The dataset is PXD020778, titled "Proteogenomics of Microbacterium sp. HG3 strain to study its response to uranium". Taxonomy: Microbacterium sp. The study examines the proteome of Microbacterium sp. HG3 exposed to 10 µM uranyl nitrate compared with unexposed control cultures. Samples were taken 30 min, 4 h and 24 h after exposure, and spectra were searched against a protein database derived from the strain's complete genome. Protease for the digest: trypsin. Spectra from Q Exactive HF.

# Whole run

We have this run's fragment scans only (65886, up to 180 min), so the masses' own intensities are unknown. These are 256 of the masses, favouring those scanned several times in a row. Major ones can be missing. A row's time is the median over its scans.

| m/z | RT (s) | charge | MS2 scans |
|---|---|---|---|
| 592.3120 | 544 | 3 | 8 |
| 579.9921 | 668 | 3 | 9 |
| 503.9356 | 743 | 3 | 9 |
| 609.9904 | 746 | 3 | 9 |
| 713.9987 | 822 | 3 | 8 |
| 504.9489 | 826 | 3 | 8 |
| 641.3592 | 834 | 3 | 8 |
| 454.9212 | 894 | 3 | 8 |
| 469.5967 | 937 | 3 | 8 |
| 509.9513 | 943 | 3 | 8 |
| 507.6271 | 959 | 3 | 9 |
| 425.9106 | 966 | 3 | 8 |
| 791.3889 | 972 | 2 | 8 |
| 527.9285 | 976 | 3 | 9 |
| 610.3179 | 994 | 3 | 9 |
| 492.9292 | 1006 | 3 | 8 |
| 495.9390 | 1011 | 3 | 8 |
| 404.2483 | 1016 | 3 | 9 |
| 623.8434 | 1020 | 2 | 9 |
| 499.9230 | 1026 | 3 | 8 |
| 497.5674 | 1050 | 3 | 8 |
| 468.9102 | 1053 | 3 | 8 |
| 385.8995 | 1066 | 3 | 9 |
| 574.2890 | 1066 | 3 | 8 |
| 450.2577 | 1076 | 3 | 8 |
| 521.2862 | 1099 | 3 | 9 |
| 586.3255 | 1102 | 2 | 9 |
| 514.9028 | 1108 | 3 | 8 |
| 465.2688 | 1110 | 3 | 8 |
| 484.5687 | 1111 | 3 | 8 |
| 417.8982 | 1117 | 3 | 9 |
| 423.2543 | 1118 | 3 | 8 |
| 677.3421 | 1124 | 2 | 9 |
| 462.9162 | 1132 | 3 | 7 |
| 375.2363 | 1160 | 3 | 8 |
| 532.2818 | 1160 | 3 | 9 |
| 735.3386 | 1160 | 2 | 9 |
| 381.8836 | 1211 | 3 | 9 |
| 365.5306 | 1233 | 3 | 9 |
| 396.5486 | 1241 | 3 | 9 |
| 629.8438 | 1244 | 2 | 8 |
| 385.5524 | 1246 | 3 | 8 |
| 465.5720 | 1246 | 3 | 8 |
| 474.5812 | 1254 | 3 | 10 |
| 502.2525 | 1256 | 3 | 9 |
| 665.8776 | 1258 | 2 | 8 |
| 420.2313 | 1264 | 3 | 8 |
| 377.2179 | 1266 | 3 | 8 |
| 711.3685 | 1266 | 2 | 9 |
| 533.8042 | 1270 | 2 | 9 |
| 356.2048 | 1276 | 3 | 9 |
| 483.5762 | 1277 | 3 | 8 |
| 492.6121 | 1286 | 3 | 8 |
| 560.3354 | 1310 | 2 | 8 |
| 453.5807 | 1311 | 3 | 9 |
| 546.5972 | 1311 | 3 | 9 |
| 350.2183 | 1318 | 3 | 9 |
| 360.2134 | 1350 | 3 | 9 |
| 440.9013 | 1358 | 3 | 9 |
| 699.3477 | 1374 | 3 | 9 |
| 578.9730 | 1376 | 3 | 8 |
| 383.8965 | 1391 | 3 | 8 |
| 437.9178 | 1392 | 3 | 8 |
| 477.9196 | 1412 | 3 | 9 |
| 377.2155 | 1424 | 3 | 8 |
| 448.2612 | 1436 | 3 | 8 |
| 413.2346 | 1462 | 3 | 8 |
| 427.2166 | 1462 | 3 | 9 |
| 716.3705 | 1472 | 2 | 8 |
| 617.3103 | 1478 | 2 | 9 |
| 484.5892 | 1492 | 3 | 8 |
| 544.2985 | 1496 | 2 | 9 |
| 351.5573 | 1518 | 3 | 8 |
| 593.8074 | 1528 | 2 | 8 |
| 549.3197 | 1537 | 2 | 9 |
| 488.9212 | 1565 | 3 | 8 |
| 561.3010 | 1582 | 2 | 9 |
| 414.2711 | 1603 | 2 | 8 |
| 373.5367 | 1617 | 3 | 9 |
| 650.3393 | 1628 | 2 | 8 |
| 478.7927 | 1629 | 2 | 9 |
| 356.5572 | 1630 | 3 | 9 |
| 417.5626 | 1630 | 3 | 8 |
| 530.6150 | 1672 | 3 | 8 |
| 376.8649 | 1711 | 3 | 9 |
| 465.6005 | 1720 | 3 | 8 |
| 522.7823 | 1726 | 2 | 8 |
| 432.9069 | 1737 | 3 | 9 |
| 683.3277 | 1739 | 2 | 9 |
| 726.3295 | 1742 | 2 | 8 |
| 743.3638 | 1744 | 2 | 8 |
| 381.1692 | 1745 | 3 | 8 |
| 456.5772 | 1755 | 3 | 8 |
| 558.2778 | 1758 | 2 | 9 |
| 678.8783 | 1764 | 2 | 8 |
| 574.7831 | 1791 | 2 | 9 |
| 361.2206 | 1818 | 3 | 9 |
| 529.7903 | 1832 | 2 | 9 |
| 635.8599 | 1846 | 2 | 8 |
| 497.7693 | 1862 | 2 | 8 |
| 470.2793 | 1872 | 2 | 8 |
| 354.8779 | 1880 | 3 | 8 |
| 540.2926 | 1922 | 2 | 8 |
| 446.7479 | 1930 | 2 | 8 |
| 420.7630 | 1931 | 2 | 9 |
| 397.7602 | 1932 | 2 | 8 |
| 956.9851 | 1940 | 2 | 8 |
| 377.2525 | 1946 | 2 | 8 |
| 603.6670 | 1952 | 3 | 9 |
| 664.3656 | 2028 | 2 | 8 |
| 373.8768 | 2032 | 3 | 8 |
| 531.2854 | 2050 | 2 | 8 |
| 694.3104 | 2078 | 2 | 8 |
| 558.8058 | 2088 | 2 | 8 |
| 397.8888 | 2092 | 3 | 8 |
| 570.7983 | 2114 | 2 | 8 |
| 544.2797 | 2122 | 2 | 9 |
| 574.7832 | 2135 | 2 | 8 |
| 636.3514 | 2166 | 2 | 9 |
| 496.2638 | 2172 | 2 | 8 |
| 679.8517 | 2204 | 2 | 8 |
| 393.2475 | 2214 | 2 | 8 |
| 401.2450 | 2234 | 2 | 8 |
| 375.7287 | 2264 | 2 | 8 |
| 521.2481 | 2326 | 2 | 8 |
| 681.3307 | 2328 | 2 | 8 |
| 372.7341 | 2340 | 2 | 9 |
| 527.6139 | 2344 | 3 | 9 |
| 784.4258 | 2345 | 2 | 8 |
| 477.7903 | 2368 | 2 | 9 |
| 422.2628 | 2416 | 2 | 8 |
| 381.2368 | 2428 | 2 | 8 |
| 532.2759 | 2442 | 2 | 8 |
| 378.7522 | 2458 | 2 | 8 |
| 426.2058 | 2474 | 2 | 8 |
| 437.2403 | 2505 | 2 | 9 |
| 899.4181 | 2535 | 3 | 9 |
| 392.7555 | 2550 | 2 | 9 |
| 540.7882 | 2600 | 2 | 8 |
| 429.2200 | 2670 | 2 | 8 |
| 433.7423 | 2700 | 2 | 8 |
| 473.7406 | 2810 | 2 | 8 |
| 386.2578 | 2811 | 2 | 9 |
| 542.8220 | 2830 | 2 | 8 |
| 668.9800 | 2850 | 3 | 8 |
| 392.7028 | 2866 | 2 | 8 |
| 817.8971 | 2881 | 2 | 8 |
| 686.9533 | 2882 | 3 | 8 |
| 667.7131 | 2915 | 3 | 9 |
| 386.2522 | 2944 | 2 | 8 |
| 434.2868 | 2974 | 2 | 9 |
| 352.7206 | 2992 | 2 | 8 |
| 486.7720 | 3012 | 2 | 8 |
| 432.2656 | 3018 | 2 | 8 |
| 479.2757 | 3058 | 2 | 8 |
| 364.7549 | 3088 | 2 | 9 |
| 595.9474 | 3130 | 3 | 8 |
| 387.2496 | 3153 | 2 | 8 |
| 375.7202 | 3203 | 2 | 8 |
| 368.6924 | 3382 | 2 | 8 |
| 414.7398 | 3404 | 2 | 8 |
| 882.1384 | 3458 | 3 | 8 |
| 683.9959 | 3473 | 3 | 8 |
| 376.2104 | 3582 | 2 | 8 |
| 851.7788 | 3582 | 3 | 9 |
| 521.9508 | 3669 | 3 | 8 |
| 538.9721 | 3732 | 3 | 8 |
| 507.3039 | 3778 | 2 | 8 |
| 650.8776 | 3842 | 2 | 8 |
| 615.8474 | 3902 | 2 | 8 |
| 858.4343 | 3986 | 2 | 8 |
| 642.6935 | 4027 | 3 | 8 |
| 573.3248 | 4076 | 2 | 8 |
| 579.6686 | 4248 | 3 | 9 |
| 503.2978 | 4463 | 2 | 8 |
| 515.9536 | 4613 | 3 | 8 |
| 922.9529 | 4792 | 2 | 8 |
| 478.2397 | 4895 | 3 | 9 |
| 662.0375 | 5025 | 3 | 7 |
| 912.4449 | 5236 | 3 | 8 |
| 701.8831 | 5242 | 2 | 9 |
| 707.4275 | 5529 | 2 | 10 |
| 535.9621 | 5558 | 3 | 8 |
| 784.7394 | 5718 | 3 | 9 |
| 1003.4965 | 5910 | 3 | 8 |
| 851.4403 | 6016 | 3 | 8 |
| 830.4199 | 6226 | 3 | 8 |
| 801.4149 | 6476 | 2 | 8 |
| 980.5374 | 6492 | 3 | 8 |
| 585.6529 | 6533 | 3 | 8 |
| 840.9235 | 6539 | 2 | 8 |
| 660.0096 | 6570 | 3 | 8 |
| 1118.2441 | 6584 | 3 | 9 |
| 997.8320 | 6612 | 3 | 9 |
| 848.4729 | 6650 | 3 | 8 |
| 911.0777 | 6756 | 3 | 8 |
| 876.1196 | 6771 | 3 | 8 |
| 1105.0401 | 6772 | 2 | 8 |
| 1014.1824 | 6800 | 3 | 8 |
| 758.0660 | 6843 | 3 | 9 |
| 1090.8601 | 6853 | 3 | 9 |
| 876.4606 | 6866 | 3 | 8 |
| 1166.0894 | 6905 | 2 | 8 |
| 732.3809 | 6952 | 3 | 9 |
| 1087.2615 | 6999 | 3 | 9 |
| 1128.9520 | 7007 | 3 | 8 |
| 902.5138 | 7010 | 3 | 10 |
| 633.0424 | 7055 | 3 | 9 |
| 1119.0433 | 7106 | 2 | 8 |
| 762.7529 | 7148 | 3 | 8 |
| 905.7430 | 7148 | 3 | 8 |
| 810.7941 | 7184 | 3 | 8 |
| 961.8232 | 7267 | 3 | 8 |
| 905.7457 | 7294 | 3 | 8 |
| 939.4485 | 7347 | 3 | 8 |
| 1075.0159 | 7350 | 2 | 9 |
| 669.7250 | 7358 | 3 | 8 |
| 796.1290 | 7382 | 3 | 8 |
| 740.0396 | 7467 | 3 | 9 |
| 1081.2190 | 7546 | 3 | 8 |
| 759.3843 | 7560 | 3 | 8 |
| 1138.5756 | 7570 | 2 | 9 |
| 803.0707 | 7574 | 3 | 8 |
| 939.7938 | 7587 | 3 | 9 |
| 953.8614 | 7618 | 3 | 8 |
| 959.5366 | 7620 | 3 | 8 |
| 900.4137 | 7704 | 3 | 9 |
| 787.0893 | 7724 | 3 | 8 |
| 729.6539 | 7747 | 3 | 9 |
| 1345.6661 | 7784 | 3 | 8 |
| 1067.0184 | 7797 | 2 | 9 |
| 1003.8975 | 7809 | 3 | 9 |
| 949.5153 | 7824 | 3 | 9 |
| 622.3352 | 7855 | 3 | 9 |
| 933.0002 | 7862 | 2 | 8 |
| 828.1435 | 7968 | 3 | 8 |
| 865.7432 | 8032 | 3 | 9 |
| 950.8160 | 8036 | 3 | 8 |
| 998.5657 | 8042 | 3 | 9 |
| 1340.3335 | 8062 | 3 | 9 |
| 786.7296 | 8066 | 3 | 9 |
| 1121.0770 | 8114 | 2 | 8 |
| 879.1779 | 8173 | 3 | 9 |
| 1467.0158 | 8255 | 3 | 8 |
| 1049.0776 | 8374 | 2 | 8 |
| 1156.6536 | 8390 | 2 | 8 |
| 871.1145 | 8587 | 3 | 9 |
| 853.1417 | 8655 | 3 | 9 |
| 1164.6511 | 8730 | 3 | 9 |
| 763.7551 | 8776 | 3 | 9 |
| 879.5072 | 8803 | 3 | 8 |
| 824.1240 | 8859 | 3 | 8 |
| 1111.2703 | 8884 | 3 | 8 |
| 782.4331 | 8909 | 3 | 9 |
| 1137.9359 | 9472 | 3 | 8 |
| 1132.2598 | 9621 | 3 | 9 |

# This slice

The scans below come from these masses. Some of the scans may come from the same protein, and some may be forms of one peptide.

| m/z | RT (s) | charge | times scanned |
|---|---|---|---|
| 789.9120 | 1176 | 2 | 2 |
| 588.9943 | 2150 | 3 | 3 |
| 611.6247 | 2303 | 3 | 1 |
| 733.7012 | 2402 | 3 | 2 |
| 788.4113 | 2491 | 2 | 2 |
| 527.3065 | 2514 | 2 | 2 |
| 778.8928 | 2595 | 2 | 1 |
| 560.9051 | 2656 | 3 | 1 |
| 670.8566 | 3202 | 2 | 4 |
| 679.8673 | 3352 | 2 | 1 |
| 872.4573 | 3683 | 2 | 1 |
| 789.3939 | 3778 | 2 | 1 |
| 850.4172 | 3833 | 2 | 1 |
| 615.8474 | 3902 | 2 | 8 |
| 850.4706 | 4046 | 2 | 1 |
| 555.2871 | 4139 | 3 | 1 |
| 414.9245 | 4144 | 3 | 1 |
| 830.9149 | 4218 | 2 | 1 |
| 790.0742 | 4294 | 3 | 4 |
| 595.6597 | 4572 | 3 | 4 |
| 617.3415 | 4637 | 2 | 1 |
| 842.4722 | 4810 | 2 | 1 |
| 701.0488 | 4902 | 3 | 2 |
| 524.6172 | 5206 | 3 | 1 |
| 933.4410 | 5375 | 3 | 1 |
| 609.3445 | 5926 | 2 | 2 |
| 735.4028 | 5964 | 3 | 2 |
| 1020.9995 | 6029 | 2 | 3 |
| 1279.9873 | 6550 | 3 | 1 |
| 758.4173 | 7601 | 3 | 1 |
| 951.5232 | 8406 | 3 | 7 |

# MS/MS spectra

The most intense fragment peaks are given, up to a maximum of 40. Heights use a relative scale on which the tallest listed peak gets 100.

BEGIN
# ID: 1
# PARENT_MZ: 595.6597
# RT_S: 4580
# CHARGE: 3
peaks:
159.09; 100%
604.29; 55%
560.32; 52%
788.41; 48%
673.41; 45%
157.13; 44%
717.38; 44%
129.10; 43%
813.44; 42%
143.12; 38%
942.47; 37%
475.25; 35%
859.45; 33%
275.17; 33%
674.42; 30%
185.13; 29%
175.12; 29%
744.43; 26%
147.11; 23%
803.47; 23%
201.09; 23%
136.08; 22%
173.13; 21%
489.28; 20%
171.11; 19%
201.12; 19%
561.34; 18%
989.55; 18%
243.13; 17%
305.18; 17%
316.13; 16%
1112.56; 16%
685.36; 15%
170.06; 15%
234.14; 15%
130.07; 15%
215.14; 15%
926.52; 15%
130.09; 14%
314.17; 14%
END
Annotated peaks: y6 (560.32); y7 (673.41); b10 (942.47); y1 (175.12); y8 (744.43); y5 (489.28); b12 (1112.56); b7 (685.36); internal-IAE (314.17)
Proposed sequence: GRTADAIAEGVAIATAAAR, 90%
Source protein: Asparagine synthase (MLI01_29660, A0A4Y4B8D4, Microbacterium maritypicum)

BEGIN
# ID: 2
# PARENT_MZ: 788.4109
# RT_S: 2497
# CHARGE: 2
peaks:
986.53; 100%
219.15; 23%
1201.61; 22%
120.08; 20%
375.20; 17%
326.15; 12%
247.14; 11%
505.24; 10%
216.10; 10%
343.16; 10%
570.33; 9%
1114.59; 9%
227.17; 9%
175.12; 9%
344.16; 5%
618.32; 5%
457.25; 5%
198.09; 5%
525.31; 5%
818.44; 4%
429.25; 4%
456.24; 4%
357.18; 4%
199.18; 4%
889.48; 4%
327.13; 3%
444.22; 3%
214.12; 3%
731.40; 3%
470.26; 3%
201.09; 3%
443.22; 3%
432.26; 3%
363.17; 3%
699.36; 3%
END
Annotated peaks: y10 (986.53); a2 (219.15); y12 (1201.61); Imm-F (120.08); b3 (375.20); b2 (247.14); y5 (505.24); internal-QS (216.10); y11 (1114.59); internal-II (227.17); y1 (175.12); y3-NH3 (344.16); y6 (618.32); internal-QS-H2O (198.09); y8 (818.44); internal-II-CO (199.18); y9 (889.48); b4-H2O (444.22); y7 (731.40)
Proposed sequence: FVQSQPASIIGSGER, 99%

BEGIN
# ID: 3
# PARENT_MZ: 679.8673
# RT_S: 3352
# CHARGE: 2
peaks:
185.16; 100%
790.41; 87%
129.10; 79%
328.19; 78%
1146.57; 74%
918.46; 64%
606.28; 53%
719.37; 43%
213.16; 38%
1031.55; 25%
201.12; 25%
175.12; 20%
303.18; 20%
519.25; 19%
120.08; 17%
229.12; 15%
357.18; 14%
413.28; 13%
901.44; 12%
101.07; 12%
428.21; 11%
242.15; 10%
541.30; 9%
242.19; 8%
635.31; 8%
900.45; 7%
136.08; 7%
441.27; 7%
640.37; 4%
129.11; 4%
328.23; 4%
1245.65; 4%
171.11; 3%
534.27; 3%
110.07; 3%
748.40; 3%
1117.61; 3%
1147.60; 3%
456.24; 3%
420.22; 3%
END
Annotated peaks: a2 (185.16); y7 (790.41); b3 (328.19); y10 (1146.57); y8 (918.46); y5 (606.28); y6 (719.37); b2 (213.16); y9 (1031.55); internal-LS (201.12); y1 (175.12); y2 (303.18); y4 (519.25); internal-DL (229.12); internal-DLQ (357.18); a4 (413.28); y8-NH3 (901.44); Imm-Q (101.07); internal-DLQA (428.21); internal-LQ (242.15); y8-H2O (900.45); b4 (441.27); b6 (640.37); Imm-R (129.11); y11 (1245.65); internal-VDLQ (456.24)
Proposed sequence: LVDLQALSSEQR, 99%
Source protein: Asparagine synthase (MLI01_29660, A0A4Y4B8D4, Microbacterium maritypicum)

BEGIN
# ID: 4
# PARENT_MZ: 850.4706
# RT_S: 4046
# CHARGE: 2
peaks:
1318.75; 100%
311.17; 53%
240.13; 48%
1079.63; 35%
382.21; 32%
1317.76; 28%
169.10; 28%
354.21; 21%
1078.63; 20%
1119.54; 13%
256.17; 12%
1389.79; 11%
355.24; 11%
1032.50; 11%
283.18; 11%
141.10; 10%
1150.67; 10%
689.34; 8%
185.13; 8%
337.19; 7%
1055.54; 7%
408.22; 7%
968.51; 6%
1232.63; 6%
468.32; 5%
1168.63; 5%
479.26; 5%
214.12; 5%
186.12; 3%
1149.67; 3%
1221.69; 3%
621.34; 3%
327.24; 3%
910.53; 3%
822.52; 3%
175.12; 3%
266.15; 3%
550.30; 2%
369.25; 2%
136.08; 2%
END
Annotated peaks: y10 (1119.54); b3 (256.17); b4 (355.24); y9 (1032.50); y6 (689.34); b2 (185.13); y10-CH4SO (1055.54); y9-CH4SO (968.51); y11 (1232.63); b5 (468.32); y11-CH4SO (1168.63); a4 (327.24)
Proposed sequence: ALAVLLSPVM[Oxidation]PQSTEK, 90%
Source protein: Methionine--tRNA ligase (metG, A0AAJ5V8S7, Microbacterium maritypicum)

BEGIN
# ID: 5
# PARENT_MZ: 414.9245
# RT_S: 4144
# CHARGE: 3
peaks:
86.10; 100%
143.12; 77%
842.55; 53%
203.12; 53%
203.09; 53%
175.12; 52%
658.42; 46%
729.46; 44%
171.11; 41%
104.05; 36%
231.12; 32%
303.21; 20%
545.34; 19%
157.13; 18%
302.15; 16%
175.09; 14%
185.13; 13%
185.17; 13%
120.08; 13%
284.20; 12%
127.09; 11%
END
Annotated peaks: Imm-L/I (86.10); a2 (143.12); y7 (842.55); internal-MV-CO (203.12); internal-AM (203.09); y1 (175.12); y5 (658.42); y6 (729.46); b2 (171.11); Imm-M (104.05); internal-MV (231.12); y2 (303.21); y4 (545.34); internal-LA-CO (157.13); b3 (302.15); internal-AM-CO (175.09); internal-LA (185.13); internal-VLA (284.20)
Proposed sequence: VAMVLAILEKR, 99%

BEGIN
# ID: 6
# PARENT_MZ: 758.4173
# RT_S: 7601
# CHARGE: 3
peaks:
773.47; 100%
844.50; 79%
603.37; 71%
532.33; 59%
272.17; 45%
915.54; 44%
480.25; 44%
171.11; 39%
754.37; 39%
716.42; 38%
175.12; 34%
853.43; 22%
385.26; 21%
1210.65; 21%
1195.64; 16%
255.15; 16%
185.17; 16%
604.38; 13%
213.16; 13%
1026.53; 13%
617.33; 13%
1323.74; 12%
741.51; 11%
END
Annotated peaks: y7 (773.47); y8 (844.50); y5 (603.37); y4 (532.33); y2 (272.17); y9 (915.54); internal-PPVGE (480.25); b2 (171.11); y1 (175.12); y3 (385.26); b12 (1195.64); y2-NH3 (255.15)
Proposed sequence: AVVGFELPPVGEYAAGLAFLPR, 90%

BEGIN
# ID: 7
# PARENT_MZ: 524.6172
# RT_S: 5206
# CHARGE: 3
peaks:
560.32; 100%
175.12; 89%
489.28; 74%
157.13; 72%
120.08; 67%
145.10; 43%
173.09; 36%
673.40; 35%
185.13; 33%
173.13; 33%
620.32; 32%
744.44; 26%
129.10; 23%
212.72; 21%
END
Compared with scan 1, the neutral mass is about 213.13 Da lighter. Recurring here: scan 1's y1, y5, y6, y7 and y8.
Annotated peaks: y6 (560.32); y1 (175.12); y5 (489.28); internal-AI-CO (157.13); a2 (145.10); b2 (173.09); y7 (673.40); internal-AI (185.13); y8 (744.44)
Proposed sequence: TADAIAEGVAIATAAAR, 90%
Source protein: Asparagine synthase (MLI01_29660, A0A4Y4B8D4, Microbacterium maritypicum)

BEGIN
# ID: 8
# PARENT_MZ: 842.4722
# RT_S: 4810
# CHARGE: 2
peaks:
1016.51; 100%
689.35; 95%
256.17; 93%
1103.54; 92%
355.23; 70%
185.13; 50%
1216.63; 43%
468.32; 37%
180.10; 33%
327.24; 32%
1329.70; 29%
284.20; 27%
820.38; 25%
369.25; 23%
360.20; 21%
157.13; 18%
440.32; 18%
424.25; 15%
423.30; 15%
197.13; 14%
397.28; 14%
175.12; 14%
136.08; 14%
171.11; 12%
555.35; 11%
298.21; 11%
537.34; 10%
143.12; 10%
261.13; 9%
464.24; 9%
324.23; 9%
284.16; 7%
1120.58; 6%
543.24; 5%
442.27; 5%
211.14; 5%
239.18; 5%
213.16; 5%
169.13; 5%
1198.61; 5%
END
Against scan 4, this peptide measures about 16.00 Da lighter. The peaks in common include that scan's b2, b3, b4, b5 and y6. Shifted by that mass: scan 4's y9 to 1016.51, y10 to 1103.54, y11 to 1216.63.
Annotated peaks: y9 (1016.51); y6 (689.35); b3 (256.17); y10 (1103.54); b4 (355.23); b2 (185.13); y11 (1216.63); b5 (468.32); a4 (327.24); y12 (1329.70); internal-LAV (284.20); y7 (820.38); a2 (157.13); a5 (440.32); internal-PV (197.13); internal-LAVL (397.28); internal-AV (171.11); internal-AV-CO (143.12); y4 (464.24); internal-SPV (284.16); internal-PQSTE (543.24); internal-VL (213.16); internal-PV-CO (169.13); y11-H2O (1198.61)
Proposed sequence: ALAVLLSPVMPQSTEK, 99%
Source protein: Methionine--tRNA ligase (metG, A0AAJ5V8S7, Microbacterium maritypicum)

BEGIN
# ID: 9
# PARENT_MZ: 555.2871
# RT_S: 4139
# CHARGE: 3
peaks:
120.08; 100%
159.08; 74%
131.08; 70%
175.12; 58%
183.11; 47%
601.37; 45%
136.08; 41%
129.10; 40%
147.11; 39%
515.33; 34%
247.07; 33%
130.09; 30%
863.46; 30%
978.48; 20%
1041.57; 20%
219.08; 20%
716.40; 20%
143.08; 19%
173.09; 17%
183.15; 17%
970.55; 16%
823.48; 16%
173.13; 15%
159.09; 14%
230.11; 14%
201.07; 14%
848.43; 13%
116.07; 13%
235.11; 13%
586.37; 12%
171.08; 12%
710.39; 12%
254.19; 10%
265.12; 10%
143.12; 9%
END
Annotated peaks: Imm-F (120.08); b2 (159.08); a2 (131.08); y1 (175.12); Imm-Y (136.08); internal-AA (143.08); y8 (970.55); y7 (823.48); b3 (230.11); internal-YA (235.11); y6 (710.39); internal-TY (265.12)
Proposed sequence: SAAETYAFLLEHGVR, 99%

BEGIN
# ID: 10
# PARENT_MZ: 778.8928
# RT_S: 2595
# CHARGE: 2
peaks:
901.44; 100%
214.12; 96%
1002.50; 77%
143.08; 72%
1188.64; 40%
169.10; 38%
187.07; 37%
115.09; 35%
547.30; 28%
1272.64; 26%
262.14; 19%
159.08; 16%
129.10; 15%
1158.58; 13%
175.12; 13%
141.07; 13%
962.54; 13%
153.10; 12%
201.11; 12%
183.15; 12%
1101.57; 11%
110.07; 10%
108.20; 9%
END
Annotated peaks: y7 (901.44); b3 (214.12); y8 (1002.50); b2 (143.08); a2 (115.09); y4 (547.30); y11 (1272.64); y2 (262.14); y1-H2O (129.10); y10 (1158.58); y9 (1101.57)
Proposed sequence: AAAANGVTPQEWVDK, 99%
Source protein: a variant or close relative of Methionine--tRNA ligase (metG, A0AAJ5V8S7, Microbacterium maritypicum)

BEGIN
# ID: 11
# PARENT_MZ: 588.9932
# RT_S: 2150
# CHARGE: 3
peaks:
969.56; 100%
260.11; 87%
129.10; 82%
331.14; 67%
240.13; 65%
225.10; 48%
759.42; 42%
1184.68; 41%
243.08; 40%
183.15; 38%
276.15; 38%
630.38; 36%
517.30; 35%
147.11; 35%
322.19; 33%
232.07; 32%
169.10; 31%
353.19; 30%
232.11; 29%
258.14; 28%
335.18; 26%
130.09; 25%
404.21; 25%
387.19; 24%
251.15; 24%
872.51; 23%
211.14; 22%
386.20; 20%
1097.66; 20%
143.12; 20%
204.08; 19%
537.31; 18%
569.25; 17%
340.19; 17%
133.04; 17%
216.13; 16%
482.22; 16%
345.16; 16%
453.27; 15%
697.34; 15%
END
Annotated peaks: y8 (969.56); b2 (260.11); y1-H2O (129.10); b3 (331.14); internal-HS (225.10); y6 (759.42); y10 (1184.68); internal-PL-CO (183.15); y2 (276.15); y5 (630.38); y4 (517.30); y1 (147.11); internal-AIH (322.19); internal-C[Carbamidomethyl]A (232.07); internal-HSK (353.19); a2 (232.11); y2-H2O (258.14); internal-HSK-H2O (335.18); y1-NH3 (130.09); y3 (404.21); y3-NH3 (387.19); internal-IH (251.15); y7 (872.51); internal-PL (211.14); y3-H2O (386.20); y9 (1097.66); internal-C[Carbamidomethyl]A-CO (204.08); internal-PLE (340.19); Imm-C(cam) (133.04); internal-SK (216.13); internal-C[Carbamidomethyl]AIH (482.22); internal-C[Carbamidomethyl]AI (345.16); internal-PLEL (453.27)
Proposed sequence: VC[Carbamidomethyl]AIHSKPLELLQEK, 99%
Source protein: Methionine--tRNA ligase (metG, A0AAJ5V8S7, Microbacterium maritypicum)

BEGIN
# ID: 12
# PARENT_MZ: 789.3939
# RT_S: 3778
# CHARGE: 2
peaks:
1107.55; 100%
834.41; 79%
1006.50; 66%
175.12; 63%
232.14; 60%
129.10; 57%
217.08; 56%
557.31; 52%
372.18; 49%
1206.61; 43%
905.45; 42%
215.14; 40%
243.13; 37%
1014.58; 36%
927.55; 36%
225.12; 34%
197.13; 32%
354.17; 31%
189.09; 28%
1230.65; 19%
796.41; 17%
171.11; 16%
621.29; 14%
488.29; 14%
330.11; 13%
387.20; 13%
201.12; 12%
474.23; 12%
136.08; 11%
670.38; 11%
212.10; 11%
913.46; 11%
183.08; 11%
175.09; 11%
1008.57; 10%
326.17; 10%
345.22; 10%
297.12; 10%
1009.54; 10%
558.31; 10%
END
Annotated peaks: y11 (1107.55); y8 (834.41); y10 (1006.50); y1 (175.12); b3 (372.18); y12 (1206.61); y9 (905.45); a2 (215.14); b2 (243.13); b2-H2O (225.12); b3-H2O (354.17); y5 (621.29); y3 (387.20); internal-VT (201.12); y4 (474.23)
Proposed sequence: ELEVTTAGGVFSPDR, 99%
Source protein: Methyltransferase (PWF71_09510, A0AAJ5SL38, Microbacterium maritypicum)

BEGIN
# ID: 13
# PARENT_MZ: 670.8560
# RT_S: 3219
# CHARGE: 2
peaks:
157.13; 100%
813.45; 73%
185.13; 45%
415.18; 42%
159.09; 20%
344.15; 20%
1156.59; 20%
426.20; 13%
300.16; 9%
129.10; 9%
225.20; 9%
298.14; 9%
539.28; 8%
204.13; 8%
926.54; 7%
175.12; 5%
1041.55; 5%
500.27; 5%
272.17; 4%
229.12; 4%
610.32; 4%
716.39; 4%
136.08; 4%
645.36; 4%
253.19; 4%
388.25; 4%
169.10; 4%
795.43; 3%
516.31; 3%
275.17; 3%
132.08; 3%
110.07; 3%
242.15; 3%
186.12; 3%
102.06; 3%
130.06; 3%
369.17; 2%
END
Annotated peaks: a2 (157.13); y8 (813.45); b2 (185.13); b4 (415.18); internal-IDD (344.15); y11 (1156.59); internal-PAEQ (426.20); b3 (300.16); y1-H2O (129.10); internal-PAE (298.14); internal-PAEQL (539.28); y2 (204.13); y10 (1041.55); internal-ID (229.12); internal-PAEQLA (610.32); y7 (716.39); y6 (645.36); y4 (388.25); internal-PA (169.10); y8-H2O (795.43); y5 (516.31); y3 (275.17); internal-QL (242.15); y2-H2O (186.12); Imm-E (102.06)
Proposed sequence: AIDDLPAEQLAGK, 99%
Source protein: NADP oxidoreductase (F6W70_12680, A0AAD3X0W4, Microbacterium maritypicum)

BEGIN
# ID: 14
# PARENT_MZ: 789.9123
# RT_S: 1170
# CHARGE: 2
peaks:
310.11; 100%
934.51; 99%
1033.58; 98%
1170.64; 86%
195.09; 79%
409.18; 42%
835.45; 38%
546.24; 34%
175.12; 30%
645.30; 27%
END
Annotated peaks: b3 (310.11); y8 (934.51); y9 (1033.58); y10 (1170.64); b2 (195.09); b4 (409.18); y7 (835.45); b5 (546.24); y1 (175.12); b6 (645.30)
Proposed sequence: GHDVHVVALNQAYR, 99%

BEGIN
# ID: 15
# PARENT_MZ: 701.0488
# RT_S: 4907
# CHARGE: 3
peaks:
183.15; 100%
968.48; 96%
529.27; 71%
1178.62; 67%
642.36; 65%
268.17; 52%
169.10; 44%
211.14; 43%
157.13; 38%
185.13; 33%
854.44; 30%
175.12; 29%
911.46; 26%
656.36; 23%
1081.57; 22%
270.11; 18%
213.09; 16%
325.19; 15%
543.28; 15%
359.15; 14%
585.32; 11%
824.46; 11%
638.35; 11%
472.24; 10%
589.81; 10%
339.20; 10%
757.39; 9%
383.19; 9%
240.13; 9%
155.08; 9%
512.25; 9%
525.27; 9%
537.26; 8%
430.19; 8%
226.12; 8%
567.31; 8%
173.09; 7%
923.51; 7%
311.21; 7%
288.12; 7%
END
Annotated peaks: internal-PL-CO (183.15); y9 (968.48); y4 (529.27); y11 (1178.62); y5 (642.36); internal-PAV (268.17); internal-AP (169.10); internal-PL (211.14); a2 (157.13); b2 (185.13); y7 (854.44); y1 (175.12); y8 (911.46); b7 (656.36); y10 (1081.57); internal-GPD (270.11); internal-PD (213.09); internal-PLGG (325.19); internal-DTAA (359.15); b6 (585.32); b9 (824.46); b7-H2O (638.35); y11^2+ (589.81); internal-LPQ (339.20); y6 (757.39); internal-GPDL (383.19); internal-AAP (240.13); internal-GP (155.08); y4-NH3 (512.25); internal-PQ (226.12); b6-H2O (567.31); internal-TA (173.09); b10 (923.51); internal-DTA (288.12)
Proposed sequence: ALLDTAAPAVPLGGPDLPQER, 99%

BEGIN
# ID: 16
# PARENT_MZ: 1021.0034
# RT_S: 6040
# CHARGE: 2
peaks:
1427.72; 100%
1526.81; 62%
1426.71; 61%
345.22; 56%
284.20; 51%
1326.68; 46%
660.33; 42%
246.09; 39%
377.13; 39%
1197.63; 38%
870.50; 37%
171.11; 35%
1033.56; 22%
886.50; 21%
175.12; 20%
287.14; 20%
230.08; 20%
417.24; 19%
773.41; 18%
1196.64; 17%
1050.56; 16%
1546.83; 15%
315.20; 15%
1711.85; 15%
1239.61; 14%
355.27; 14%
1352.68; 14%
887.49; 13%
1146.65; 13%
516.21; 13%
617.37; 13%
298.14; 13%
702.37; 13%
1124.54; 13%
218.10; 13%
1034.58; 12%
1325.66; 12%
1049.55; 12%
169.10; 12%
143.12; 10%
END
Annotated peaks: y12 isotope (1427.72); y12 (1426.71); y3 (345.22); y6 (660.33); y8 (886.50); y1 (175.12); internal-TGQ (287.14); b2 (230.08); y7 (773.41); y10 (1196.64); b5 (516.21); y11 (1325.66); y9 (1049.55)
Proposed sequence: NDTGQVTEFYLLAEDGLR, 90%

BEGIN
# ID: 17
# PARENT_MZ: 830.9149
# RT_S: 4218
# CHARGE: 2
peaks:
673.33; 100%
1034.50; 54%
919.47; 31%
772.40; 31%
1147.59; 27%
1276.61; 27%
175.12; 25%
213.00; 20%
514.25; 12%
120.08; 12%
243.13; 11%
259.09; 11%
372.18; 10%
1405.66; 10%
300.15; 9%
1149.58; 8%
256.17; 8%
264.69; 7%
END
Annotated peaks: y6 (673.33); y9 (1034.50); y8 (919.47); y7 (772.40); y10 (1147.59); y11 (1276.61); y1 (175.12); b5 (514.25); Imm-F (120.08); internal-IE (243.13); internal-EE (259.09); internal-IEE (372.18); y12 (1405.66); b3 (256.17)
Proposed sequence: AAIEELDFVPNESAR, 99%

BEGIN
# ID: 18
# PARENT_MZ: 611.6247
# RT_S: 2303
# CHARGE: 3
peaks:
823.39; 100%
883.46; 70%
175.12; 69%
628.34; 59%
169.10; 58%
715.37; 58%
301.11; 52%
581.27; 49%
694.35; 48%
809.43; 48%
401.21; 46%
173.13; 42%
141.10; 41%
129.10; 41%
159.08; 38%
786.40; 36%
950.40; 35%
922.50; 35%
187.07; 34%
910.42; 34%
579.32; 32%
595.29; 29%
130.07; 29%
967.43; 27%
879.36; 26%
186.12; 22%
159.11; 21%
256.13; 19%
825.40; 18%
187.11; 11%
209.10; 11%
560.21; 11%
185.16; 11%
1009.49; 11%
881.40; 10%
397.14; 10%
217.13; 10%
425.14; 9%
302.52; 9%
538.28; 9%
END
Annotated peaks: y8 (883.46); y1 (175.12); y5 (628.34); y6 (715.37); y7 (786.40); b9 (950.40); b8 (879.36); internal-PAS (256.13); b5 (560.21); b4 (397.14)
Proposed sequence: GSDHYFTAAPASPENLR, 99%
Source protein: Methyltransferase (PWF71_09510, A0AAJ5SL38, Microbacterium maritypicum)

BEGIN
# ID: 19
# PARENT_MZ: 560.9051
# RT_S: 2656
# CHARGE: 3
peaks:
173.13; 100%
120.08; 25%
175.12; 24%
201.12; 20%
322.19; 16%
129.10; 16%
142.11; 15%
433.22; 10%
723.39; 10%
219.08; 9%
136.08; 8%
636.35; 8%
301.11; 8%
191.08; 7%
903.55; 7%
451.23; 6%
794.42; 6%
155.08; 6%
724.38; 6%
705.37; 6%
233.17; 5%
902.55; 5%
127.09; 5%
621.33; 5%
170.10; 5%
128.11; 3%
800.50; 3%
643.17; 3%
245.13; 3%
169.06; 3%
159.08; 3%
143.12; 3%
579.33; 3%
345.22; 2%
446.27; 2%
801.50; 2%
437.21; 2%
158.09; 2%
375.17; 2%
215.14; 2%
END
Annotated peaks: none
Proposed sequence: no peptide assigned

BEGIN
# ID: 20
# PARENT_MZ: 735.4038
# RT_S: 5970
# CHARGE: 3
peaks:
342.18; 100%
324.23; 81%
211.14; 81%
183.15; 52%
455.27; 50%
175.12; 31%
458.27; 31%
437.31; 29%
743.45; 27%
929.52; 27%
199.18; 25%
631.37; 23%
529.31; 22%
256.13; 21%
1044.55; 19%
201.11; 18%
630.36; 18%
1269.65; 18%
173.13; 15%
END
Annotated peaks: b3 (342.18); internal-PLL (324.23); internal-PL (211.14); internal-PL-CO (183.15); b4 (455.27); y1 (175.12); y4 (458.27); internal-PLLI (437.31); y7 (743.45); y8 (929.52); y5 (529.31); internal-PAS (256.13); y9 (1044.55); a2 (201.11); y6 (630.36)
Proposed sequence: MPLLIPASLSHDWLTAPVSR, 60%; alternatively MPLLLPASLSHDWLTAPVSR, 25%
Source protein: Abasic site processing protein (PWF71_12725, A0AAJ5V9X2, Microbacterium maritypicum)

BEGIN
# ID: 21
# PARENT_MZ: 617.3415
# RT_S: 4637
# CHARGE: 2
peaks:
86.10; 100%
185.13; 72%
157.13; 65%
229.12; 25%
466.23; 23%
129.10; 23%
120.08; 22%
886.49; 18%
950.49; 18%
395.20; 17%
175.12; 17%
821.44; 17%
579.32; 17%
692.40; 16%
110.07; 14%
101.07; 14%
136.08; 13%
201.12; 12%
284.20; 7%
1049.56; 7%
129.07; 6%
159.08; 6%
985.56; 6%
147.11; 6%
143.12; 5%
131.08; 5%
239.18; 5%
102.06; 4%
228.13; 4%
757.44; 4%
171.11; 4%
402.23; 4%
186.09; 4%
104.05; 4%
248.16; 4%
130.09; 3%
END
Annotated peaks: Imm-L/I (86.10); b2 (185.13); a2 (157.13); internal-VE (229.12); y4 (466.23); y1-H2O (129.10); y8-CH4SO (886.49); y8 (950.49); y3 (395.20); y7 (821.44); y5 (579.32); y6 (692.40); internal-VE-CO (201.12); b3 (284.20); y9 (1049.56); y9-CH4SO (985.56); y1 (147.11); Imm-E (102.06); y4-CH4SO (402.23); Imm-M (104.05); y2 (248.16); y1-NH3 (130.09)
Proposed sequence: ALVEELLAM[Oxidation]TK, 99%

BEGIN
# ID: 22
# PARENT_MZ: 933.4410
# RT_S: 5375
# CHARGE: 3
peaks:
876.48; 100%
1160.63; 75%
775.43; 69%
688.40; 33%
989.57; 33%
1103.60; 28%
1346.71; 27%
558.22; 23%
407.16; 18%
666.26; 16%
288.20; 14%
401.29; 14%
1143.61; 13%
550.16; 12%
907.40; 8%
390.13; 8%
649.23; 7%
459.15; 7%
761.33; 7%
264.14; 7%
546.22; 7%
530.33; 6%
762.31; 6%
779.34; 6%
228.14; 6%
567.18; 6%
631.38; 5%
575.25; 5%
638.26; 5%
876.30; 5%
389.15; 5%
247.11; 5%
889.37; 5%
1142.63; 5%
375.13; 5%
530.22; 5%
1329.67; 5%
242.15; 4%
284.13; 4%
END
Annotated peaks: y8 (876.48); y11 (1160.63); y7 (775.43); y6 (688.40); y9 (989.57); y10 (1103.60); y12 (1346.71); b3 (407.16); b5 (666.26); y2 (288.20); y3 (401.29); y11-NH3 (1143.61); b4-NH3 (550.16); b7 (907.40); b3-NH3 (390.13); b5-NH3 (649.23); b6-H2O (761.33); a2 (264.14); y4 (530.33); b6-NH3 (762.31); b6 (779.34); internal-NL (228.14); b4 (567.18); y5 (631.38); a5 (638.26); b3-H2O (389.15); y11-H2O (1142.63); internal-DC[Carbamidomethyl]V (375.13); y12-NH3 (1329.67); internal-LQ (242.15)
Proposed sequence: QYDC[Carbamidomethyl]VLQTGGSDQWGNLTSGTELIR, 99%

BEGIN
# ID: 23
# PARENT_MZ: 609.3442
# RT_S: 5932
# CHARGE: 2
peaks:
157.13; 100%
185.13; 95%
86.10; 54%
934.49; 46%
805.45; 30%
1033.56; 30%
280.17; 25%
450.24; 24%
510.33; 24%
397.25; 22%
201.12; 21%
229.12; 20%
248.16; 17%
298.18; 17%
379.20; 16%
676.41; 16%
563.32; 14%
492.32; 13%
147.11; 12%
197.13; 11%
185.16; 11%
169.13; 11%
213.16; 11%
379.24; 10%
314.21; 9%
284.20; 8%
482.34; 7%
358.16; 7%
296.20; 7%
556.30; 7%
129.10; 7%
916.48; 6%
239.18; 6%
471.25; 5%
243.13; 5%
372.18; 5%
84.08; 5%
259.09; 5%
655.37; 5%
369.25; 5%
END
Relative to scan 21, this peptide measures about 15.99 Da lighter. Shared peaks include scan 21's b2, b3, y1 and y2. Moved by the same mass: that scan's y3 to 379.20, y4 to 450.24, y5 to 563.32, y6 to 676.41, y7 to 805.45.
Annotated peaks: a2 (157.13); b2 (185.13); Imm-L/I (86.10); y8 (934.49); y7 (805.45); y9 (1033.56); y4 (450.24); internal-VE-CO (201.12); internal-VE (229.12); y2 (248.16); y3 (379.20); y6 (676.41); y5 (563.32); y1 (147.11); internal-LV-CO (185.16); internal-LV (213.16); b3 (284.20); internal-VEE (358.16); y1-H2O (129.10); y8-H2O (916.48); internal-LVEE (471.25); internal-EL (243.13); internal-EEL (372.18); Imm-K-NH3 (84.08); internal-EE (259.09); b6 (655.37)
Proposed sequence: ALVEELLAMTK, 99%

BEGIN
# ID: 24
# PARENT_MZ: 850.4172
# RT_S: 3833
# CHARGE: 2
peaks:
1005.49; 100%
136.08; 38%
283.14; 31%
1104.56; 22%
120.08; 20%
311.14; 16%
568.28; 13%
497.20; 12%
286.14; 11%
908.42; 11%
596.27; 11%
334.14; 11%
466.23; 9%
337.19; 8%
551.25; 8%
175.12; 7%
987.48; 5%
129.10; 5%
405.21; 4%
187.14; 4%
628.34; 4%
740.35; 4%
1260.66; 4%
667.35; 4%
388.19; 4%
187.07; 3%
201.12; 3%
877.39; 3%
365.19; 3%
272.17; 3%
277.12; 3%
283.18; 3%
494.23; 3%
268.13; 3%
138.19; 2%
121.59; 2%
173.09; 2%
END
Annotated peaks: y9 (1005.49); Imm-Y (136.08); a2 (283.14); y10 (1104.56); Imm-F (120.08); b2 (311.14); a5 (568.28); b4 (497.20); internal-EGV (286.14); y8 (908.42); b5 (596.27); internal-FEG (334.14); internal-PPAAE (466.23); internal-PPAA (337.19); y9-H2O (987.48); y1-H2O (129.10); y6 (740.35); y12 (1260.66); internal-EG (187.07); internal-FE (277.12); internal-EGV-H2O (268.13)
Proposed sequence: YFEGVVPPAAEYTEK, 99%
Source protein: Methionine--tRNA ligase (metG, A0AAJ5V8S7, Microbacterium maritypicum)

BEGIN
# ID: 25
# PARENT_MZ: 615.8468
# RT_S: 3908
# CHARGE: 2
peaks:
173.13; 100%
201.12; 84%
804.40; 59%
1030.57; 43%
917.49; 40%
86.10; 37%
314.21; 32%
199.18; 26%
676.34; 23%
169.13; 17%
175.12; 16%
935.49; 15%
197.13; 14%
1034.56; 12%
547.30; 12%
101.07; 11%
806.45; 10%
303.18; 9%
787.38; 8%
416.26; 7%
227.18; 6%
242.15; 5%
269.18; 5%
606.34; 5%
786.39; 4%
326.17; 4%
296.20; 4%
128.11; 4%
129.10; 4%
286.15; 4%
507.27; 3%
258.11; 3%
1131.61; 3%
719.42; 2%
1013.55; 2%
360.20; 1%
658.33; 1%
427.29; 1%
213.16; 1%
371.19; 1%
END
Annotated peaks: y8-H2O (917.49); Imm-L/I (86.10); a2 (169.13); y1 (175.12); y8 (935.49); b2 (197.13); y9 (1034.56); Imm-Q (101.07); y7 (806.45); y2 (303.18); y5 (606.34); internal-PVE (326.17); b3 (296.20); y2-NH3 (286.15); y4 (507.27); y10 (1131.61); y6 (719.42); y3 (360.20)
Proposed sequence: VPVESLVFGQR, 99%
Another precursor seems to contribute: TVLIQEMIQR/2 at m/z 615.85, with b2 (201.12); b3 (314.21); y3 (416.26); b4 (427.29); y4 (547.30); y5 (676.34); y6 (804.40); y8 (1030.57)

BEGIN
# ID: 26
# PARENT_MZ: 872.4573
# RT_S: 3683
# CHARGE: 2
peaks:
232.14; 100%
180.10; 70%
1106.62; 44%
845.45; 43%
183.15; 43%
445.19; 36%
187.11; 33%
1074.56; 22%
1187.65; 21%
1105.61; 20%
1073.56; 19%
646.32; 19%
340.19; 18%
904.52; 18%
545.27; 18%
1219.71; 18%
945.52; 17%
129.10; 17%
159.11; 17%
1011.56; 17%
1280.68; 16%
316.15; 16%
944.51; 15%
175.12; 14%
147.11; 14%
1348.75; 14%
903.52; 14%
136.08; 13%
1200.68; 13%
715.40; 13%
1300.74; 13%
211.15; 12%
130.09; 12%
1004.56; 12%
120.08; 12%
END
Annotated peaks: y2 (232.14); y8 (845.45); b4 (445.19); b2 (187.11); y10 isotope (1074.56); y10 (1073.56); y6 (646.32); y5 (545.27); y9 isotope (945.52); a2 (159.11); b3 (316.15); y9 (944.51); y1 (175.12)
Proposed sequence: SVEELLEVAKTPTDGR, 99%

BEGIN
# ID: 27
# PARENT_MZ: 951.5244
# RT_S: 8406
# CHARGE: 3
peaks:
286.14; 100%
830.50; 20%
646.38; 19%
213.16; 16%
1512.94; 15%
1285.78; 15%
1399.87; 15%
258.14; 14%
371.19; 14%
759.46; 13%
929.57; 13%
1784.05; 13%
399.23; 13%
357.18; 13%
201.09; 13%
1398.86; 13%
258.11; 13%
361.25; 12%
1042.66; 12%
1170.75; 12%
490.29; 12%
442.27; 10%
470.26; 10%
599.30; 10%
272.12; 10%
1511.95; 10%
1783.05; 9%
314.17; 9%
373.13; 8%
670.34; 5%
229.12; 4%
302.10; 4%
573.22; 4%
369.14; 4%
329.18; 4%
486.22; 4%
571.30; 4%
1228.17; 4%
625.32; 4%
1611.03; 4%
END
Annotated peaks: b3 (286.14); y8 (830.50); y6 (646.38); internal-VL (213.16); y14 isotope (1512.94); y12 (1285.78); y13 isotope (1399.87); a3 (258.14); y7 (759.46); y9 (929.57); y17 isotope (1784.05); b4 (399.23); internal-AE (201.09); y13 (1398.86); internal-EAG (258.11); y3 (361.25); y10 (1042.66); y11 (1170.75); y4 (490.29); a5 (442.27); b5 (470.26); b6 (599.30); internal-AEA (272.12); y14 (1511.95); y17 (1783.05); internal-LAE (314.17); internal-AGED (373.13); b7 (670.34); internal-EV (229.12); internal-GED (302.10); y15 (1611.03)
Proposed sequence: GEVLAEAGEDVGDVLIDKLVALGVETIK, 99%

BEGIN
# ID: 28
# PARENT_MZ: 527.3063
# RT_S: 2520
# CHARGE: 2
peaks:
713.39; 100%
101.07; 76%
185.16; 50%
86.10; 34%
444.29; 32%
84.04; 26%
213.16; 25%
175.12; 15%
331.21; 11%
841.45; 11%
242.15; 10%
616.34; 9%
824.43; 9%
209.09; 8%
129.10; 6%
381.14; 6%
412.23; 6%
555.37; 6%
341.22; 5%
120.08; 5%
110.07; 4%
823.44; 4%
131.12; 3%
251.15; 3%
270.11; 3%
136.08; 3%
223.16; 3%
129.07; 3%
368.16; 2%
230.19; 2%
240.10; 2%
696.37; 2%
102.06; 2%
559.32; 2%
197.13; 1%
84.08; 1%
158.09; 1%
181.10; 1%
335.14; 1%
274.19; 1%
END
Annotated peaks: y7 (713.39); Imm-Q (101.07); a2 (185.16); Imm-L/I (86.10); y4 (444.29); Imm-Q-NH3 (84.04); b2 (213.16); y1 (175.12); y3 (331.21); y8 (841.45); internal-LQ (242.15); y6 (616.34); y8-NH3 (824.43); y8-H2O^2+ (412.23); b3 (341.22); y8-H2O (823.44); internal-PGD (270.11); y7-NH3 (696.37); y5 (559.32); y1-NH3 (158.09); y2 (274.19)
Proposed sequence: VLQPGDLGVR, 99%

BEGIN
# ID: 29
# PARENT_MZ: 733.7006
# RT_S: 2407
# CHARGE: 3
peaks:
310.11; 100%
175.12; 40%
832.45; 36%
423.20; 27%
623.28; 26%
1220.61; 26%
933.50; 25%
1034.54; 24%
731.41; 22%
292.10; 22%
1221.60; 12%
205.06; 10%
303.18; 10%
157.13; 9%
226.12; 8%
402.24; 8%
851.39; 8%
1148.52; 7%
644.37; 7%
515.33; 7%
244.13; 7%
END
Annotated peaks: b3 (310.11); y1 (175.12); y7 (832.45); b4 (423.20); b6 (623.28); y11 (1220.61); y8 (933.50); y9 (1034.54); y6 (731.41); b3-H2O (292.10); y2 (303.18); y3 (402.24); b8 (851.39); b11-NH3 (1148.52); y5 (644.37); y4 (515.33); internal-DK (244.13)
Proposed sequence: DGHIEALDKGETTTSELVQR, 99%
Source protein: NADP oxidoreductase (F6W70_12680, A0AAD3X0W4, Microbacterium maritypicum)

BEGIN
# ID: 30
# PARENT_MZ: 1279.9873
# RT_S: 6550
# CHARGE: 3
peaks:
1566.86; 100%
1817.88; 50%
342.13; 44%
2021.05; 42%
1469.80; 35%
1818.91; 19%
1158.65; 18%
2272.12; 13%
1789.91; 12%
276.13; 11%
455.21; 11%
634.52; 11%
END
Annotated peaks: y16 (1566.86); b17 (1817.88); internal-PED (342.13); y20 (2021.05); y15 (1469.80); y12 (1158.65); b21 (2272.12); a17 (1789.91); internal-FQ (276.13); internal-PEDL (455.21)
Proposed sequence: STFQPPRPWTASYAAGVPEDLPPVDGSLVDIVAASAR, 60%

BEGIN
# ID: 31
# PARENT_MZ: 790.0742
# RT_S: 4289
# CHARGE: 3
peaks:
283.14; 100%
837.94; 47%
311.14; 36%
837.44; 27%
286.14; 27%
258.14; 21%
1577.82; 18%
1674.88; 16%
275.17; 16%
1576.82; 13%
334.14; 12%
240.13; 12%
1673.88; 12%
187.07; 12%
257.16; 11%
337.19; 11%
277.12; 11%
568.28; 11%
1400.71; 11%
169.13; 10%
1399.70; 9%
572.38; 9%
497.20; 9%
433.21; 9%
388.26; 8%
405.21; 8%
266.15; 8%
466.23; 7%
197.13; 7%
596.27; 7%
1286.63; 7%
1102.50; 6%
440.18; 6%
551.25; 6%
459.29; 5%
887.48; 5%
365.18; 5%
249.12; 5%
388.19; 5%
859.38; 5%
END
Compared with scan 24, this peptide measures about 668.38 Da heavier. Recurring here: scan 24's b2, b4 and b5. Moved by the same mass: scan 24's y8 to 1576.82 (y14 here), y9 to 1673.88 (y15 here).
Annotated peaks: a2 (283.14); y15^2+ isotope (837.94); b2 (311.14); y15^2+ (837.44); internal-EGV (286.14); y2-NH3 (258.14); y14 isotope (1577.82); y15 isotope (1674.88); y2 (275.17); y14 (1576.82); internal-FEG (334.14); internal-PAA (240.13); y15 (1673.88); internal-EG (187.07); y2-H2O (257.16); internal-PPAA (337.19); internal-FE (277.12); a5 (568.28); internal-VP-CO (169.13); y5 (572.38); b4 (497.20); internal-FEGV (433.21); y3 (388.26); internal-PPA (266.15); internal-PPAAE (466.23); internal-VP (197.13); b5 (596.27); b3 (440.18); y4 (459.29); internal-FE-CO (249.12)
Proposed sequence: YFEGVVPPAAEYTEKDLAIQK, 99%
Source protein: Methionine--tRNA ligase (metG, A0AAJ5V8S7, Microbacterium maritypicum)

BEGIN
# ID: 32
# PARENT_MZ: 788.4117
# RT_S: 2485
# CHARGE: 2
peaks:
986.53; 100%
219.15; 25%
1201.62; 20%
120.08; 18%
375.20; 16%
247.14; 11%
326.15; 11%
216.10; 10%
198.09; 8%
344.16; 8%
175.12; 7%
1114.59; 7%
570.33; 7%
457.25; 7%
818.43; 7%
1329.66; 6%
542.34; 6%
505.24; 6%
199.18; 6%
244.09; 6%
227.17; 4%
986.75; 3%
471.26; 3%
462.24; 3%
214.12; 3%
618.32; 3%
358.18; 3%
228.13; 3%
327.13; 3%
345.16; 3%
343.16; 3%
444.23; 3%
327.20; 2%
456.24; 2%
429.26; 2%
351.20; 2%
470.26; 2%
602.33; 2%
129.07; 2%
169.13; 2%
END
Same precursor as scan 2 and at about the same time. Shared peaks include that scan's b3, y1, y5, y6, y8, y10, y11 and y12.
Annotated peaks: y10 (986.53); a2 (219.15); y12 (1201.62); Imm-F (120.08); b3 (375.20); b2 (247.14); internal-QS (216.10); internal-QS-H2O (198.09); y3-NH3 (344.16); y1 (175.12); y11 (1114.59); y8 (818.43); y13 (1329.66); y5 (505.24); internal-II-CO (199.18); internal-II (227.17); b4 (462.24); y6 (618.32); b3-NH3 (358.18); internal-VQ (228.13); b4-H2O (444.23)
Proposed sequence: FVQSQPASIIGSGER, 99%

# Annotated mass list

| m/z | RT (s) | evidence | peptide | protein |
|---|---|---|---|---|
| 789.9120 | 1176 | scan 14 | GHDVHVVALNQAYR | - |
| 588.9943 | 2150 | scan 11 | VC[Carbamidomethyl]AIHSKPLELLQEK | metG |
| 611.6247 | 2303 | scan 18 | GSDHYFTAAPASPENLR | Methyltransferase (A0AAJ5SL38) |
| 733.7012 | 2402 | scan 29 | DGHIEALDKGETTTSELVQR | NADP oxidoreductase (A0AAD3X0W4) |
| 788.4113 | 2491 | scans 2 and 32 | FVQSQPASIIGSGER | - |
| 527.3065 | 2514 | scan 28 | VLQPGDLGVR | - |
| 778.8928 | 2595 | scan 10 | AAAANGVTPQEWVDK | a variant or close relative of metG |
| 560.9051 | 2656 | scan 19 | unassigned | - |
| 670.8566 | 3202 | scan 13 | AIDDLPAEQLAGK | NADP oxidoreductase (A0AAD3X0W4) |
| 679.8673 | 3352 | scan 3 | LVDLQALSSEQR | Asparagine synthase (A0A4Y4B8D4) |
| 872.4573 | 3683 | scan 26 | SVEELLEVAKTPTDGR | - |
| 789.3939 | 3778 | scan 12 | ELEVTTAGGVFSPDR | Methyltransferase (A0AAJ5SL38) |
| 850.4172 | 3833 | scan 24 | YFEGVVPPAAEYTEK | metG |
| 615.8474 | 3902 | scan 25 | VPVESLVFGQR | - |
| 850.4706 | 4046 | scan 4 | ALAVLLSPVM[Oxidation]PQSTEK | metG |
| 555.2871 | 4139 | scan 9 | SAAETYAFLLEHGVR | - |
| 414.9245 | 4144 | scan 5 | VAMVLAILEKR | - |
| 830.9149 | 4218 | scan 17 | AAIEELDFVPNESAR | - |
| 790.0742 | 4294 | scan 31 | YFEGVVPPAAEYTEKDLAIQK | metG |
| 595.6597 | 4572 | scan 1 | GRTADAIAEGVAIATAAAR | Asparagine synthase (A0A4Y4B8D4) |
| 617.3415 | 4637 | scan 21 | ALVEELLAM[Oxidation]TK | - |
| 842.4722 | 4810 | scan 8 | ALAVLLSPVMPQSTEK | metG |
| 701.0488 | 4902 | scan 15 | ALLDTAAPAVPLGGPDLPQER | - |
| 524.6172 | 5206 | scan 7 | TADAIAEGVAIATAAAR | Asparagine synthase (A0A4Y4B8D4) |
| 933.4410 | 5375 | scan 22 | QYDC[Carbamidomethyl]VLQTGGSDQWGNLTSGTELIR | - |
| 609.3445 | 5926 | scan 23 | ALVEELLAMTK | - |
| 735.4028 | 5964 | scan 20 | MPLLIPASLSHDWLTAPVSR (I or L uncertain) | Abasic site processing protein (A0AAJ5V9X2) |
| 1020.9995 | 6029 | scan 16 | NDTGQVTEFYLLAEDGLR | - |
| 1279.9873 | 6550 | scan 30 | STFQPPRPWTASYAAGVPEDLPPVDGSLVDIVAASAR (uncertain) | - |
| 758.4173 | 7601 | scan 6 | AVVGFELPPVGEYAAGLAFLPR | - |
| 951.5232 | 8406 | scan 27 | GEVLAEAGEDVGDVLIDKLVALGVETIK | - |

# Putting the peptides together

- Scans 1, 3 and 7: 3 peptides of Asparagine synthase (MLI01_29660, A0A4Y4B8D4, Microbacterium maritypicum). These scans cover residues 4-22 and 168-179 of its 196 residues.
- Scans 4, 8, 10, 11, 24 and 31: 5 peptides of Methionine--tRNA ligase (metG, A0AAJ5V8S7, Microbacterium maritypicum) or of its close relatives.
- Scans 12 and 18: 2 peptides of Methyltransferase (PWF71_09510, A0AAJ5SL38, Microbacterium maritypicum). These scans cover residues 2-18 and 28-42 of its 213 residues.
- Scans 13 and 29: 2 peptides of NADP oxidoreductase (F6W70_12680, A0AAD3X0W4, Microbacterium maritypicum). These scans cover residues 72-84 and 97-116 of its 213 residues.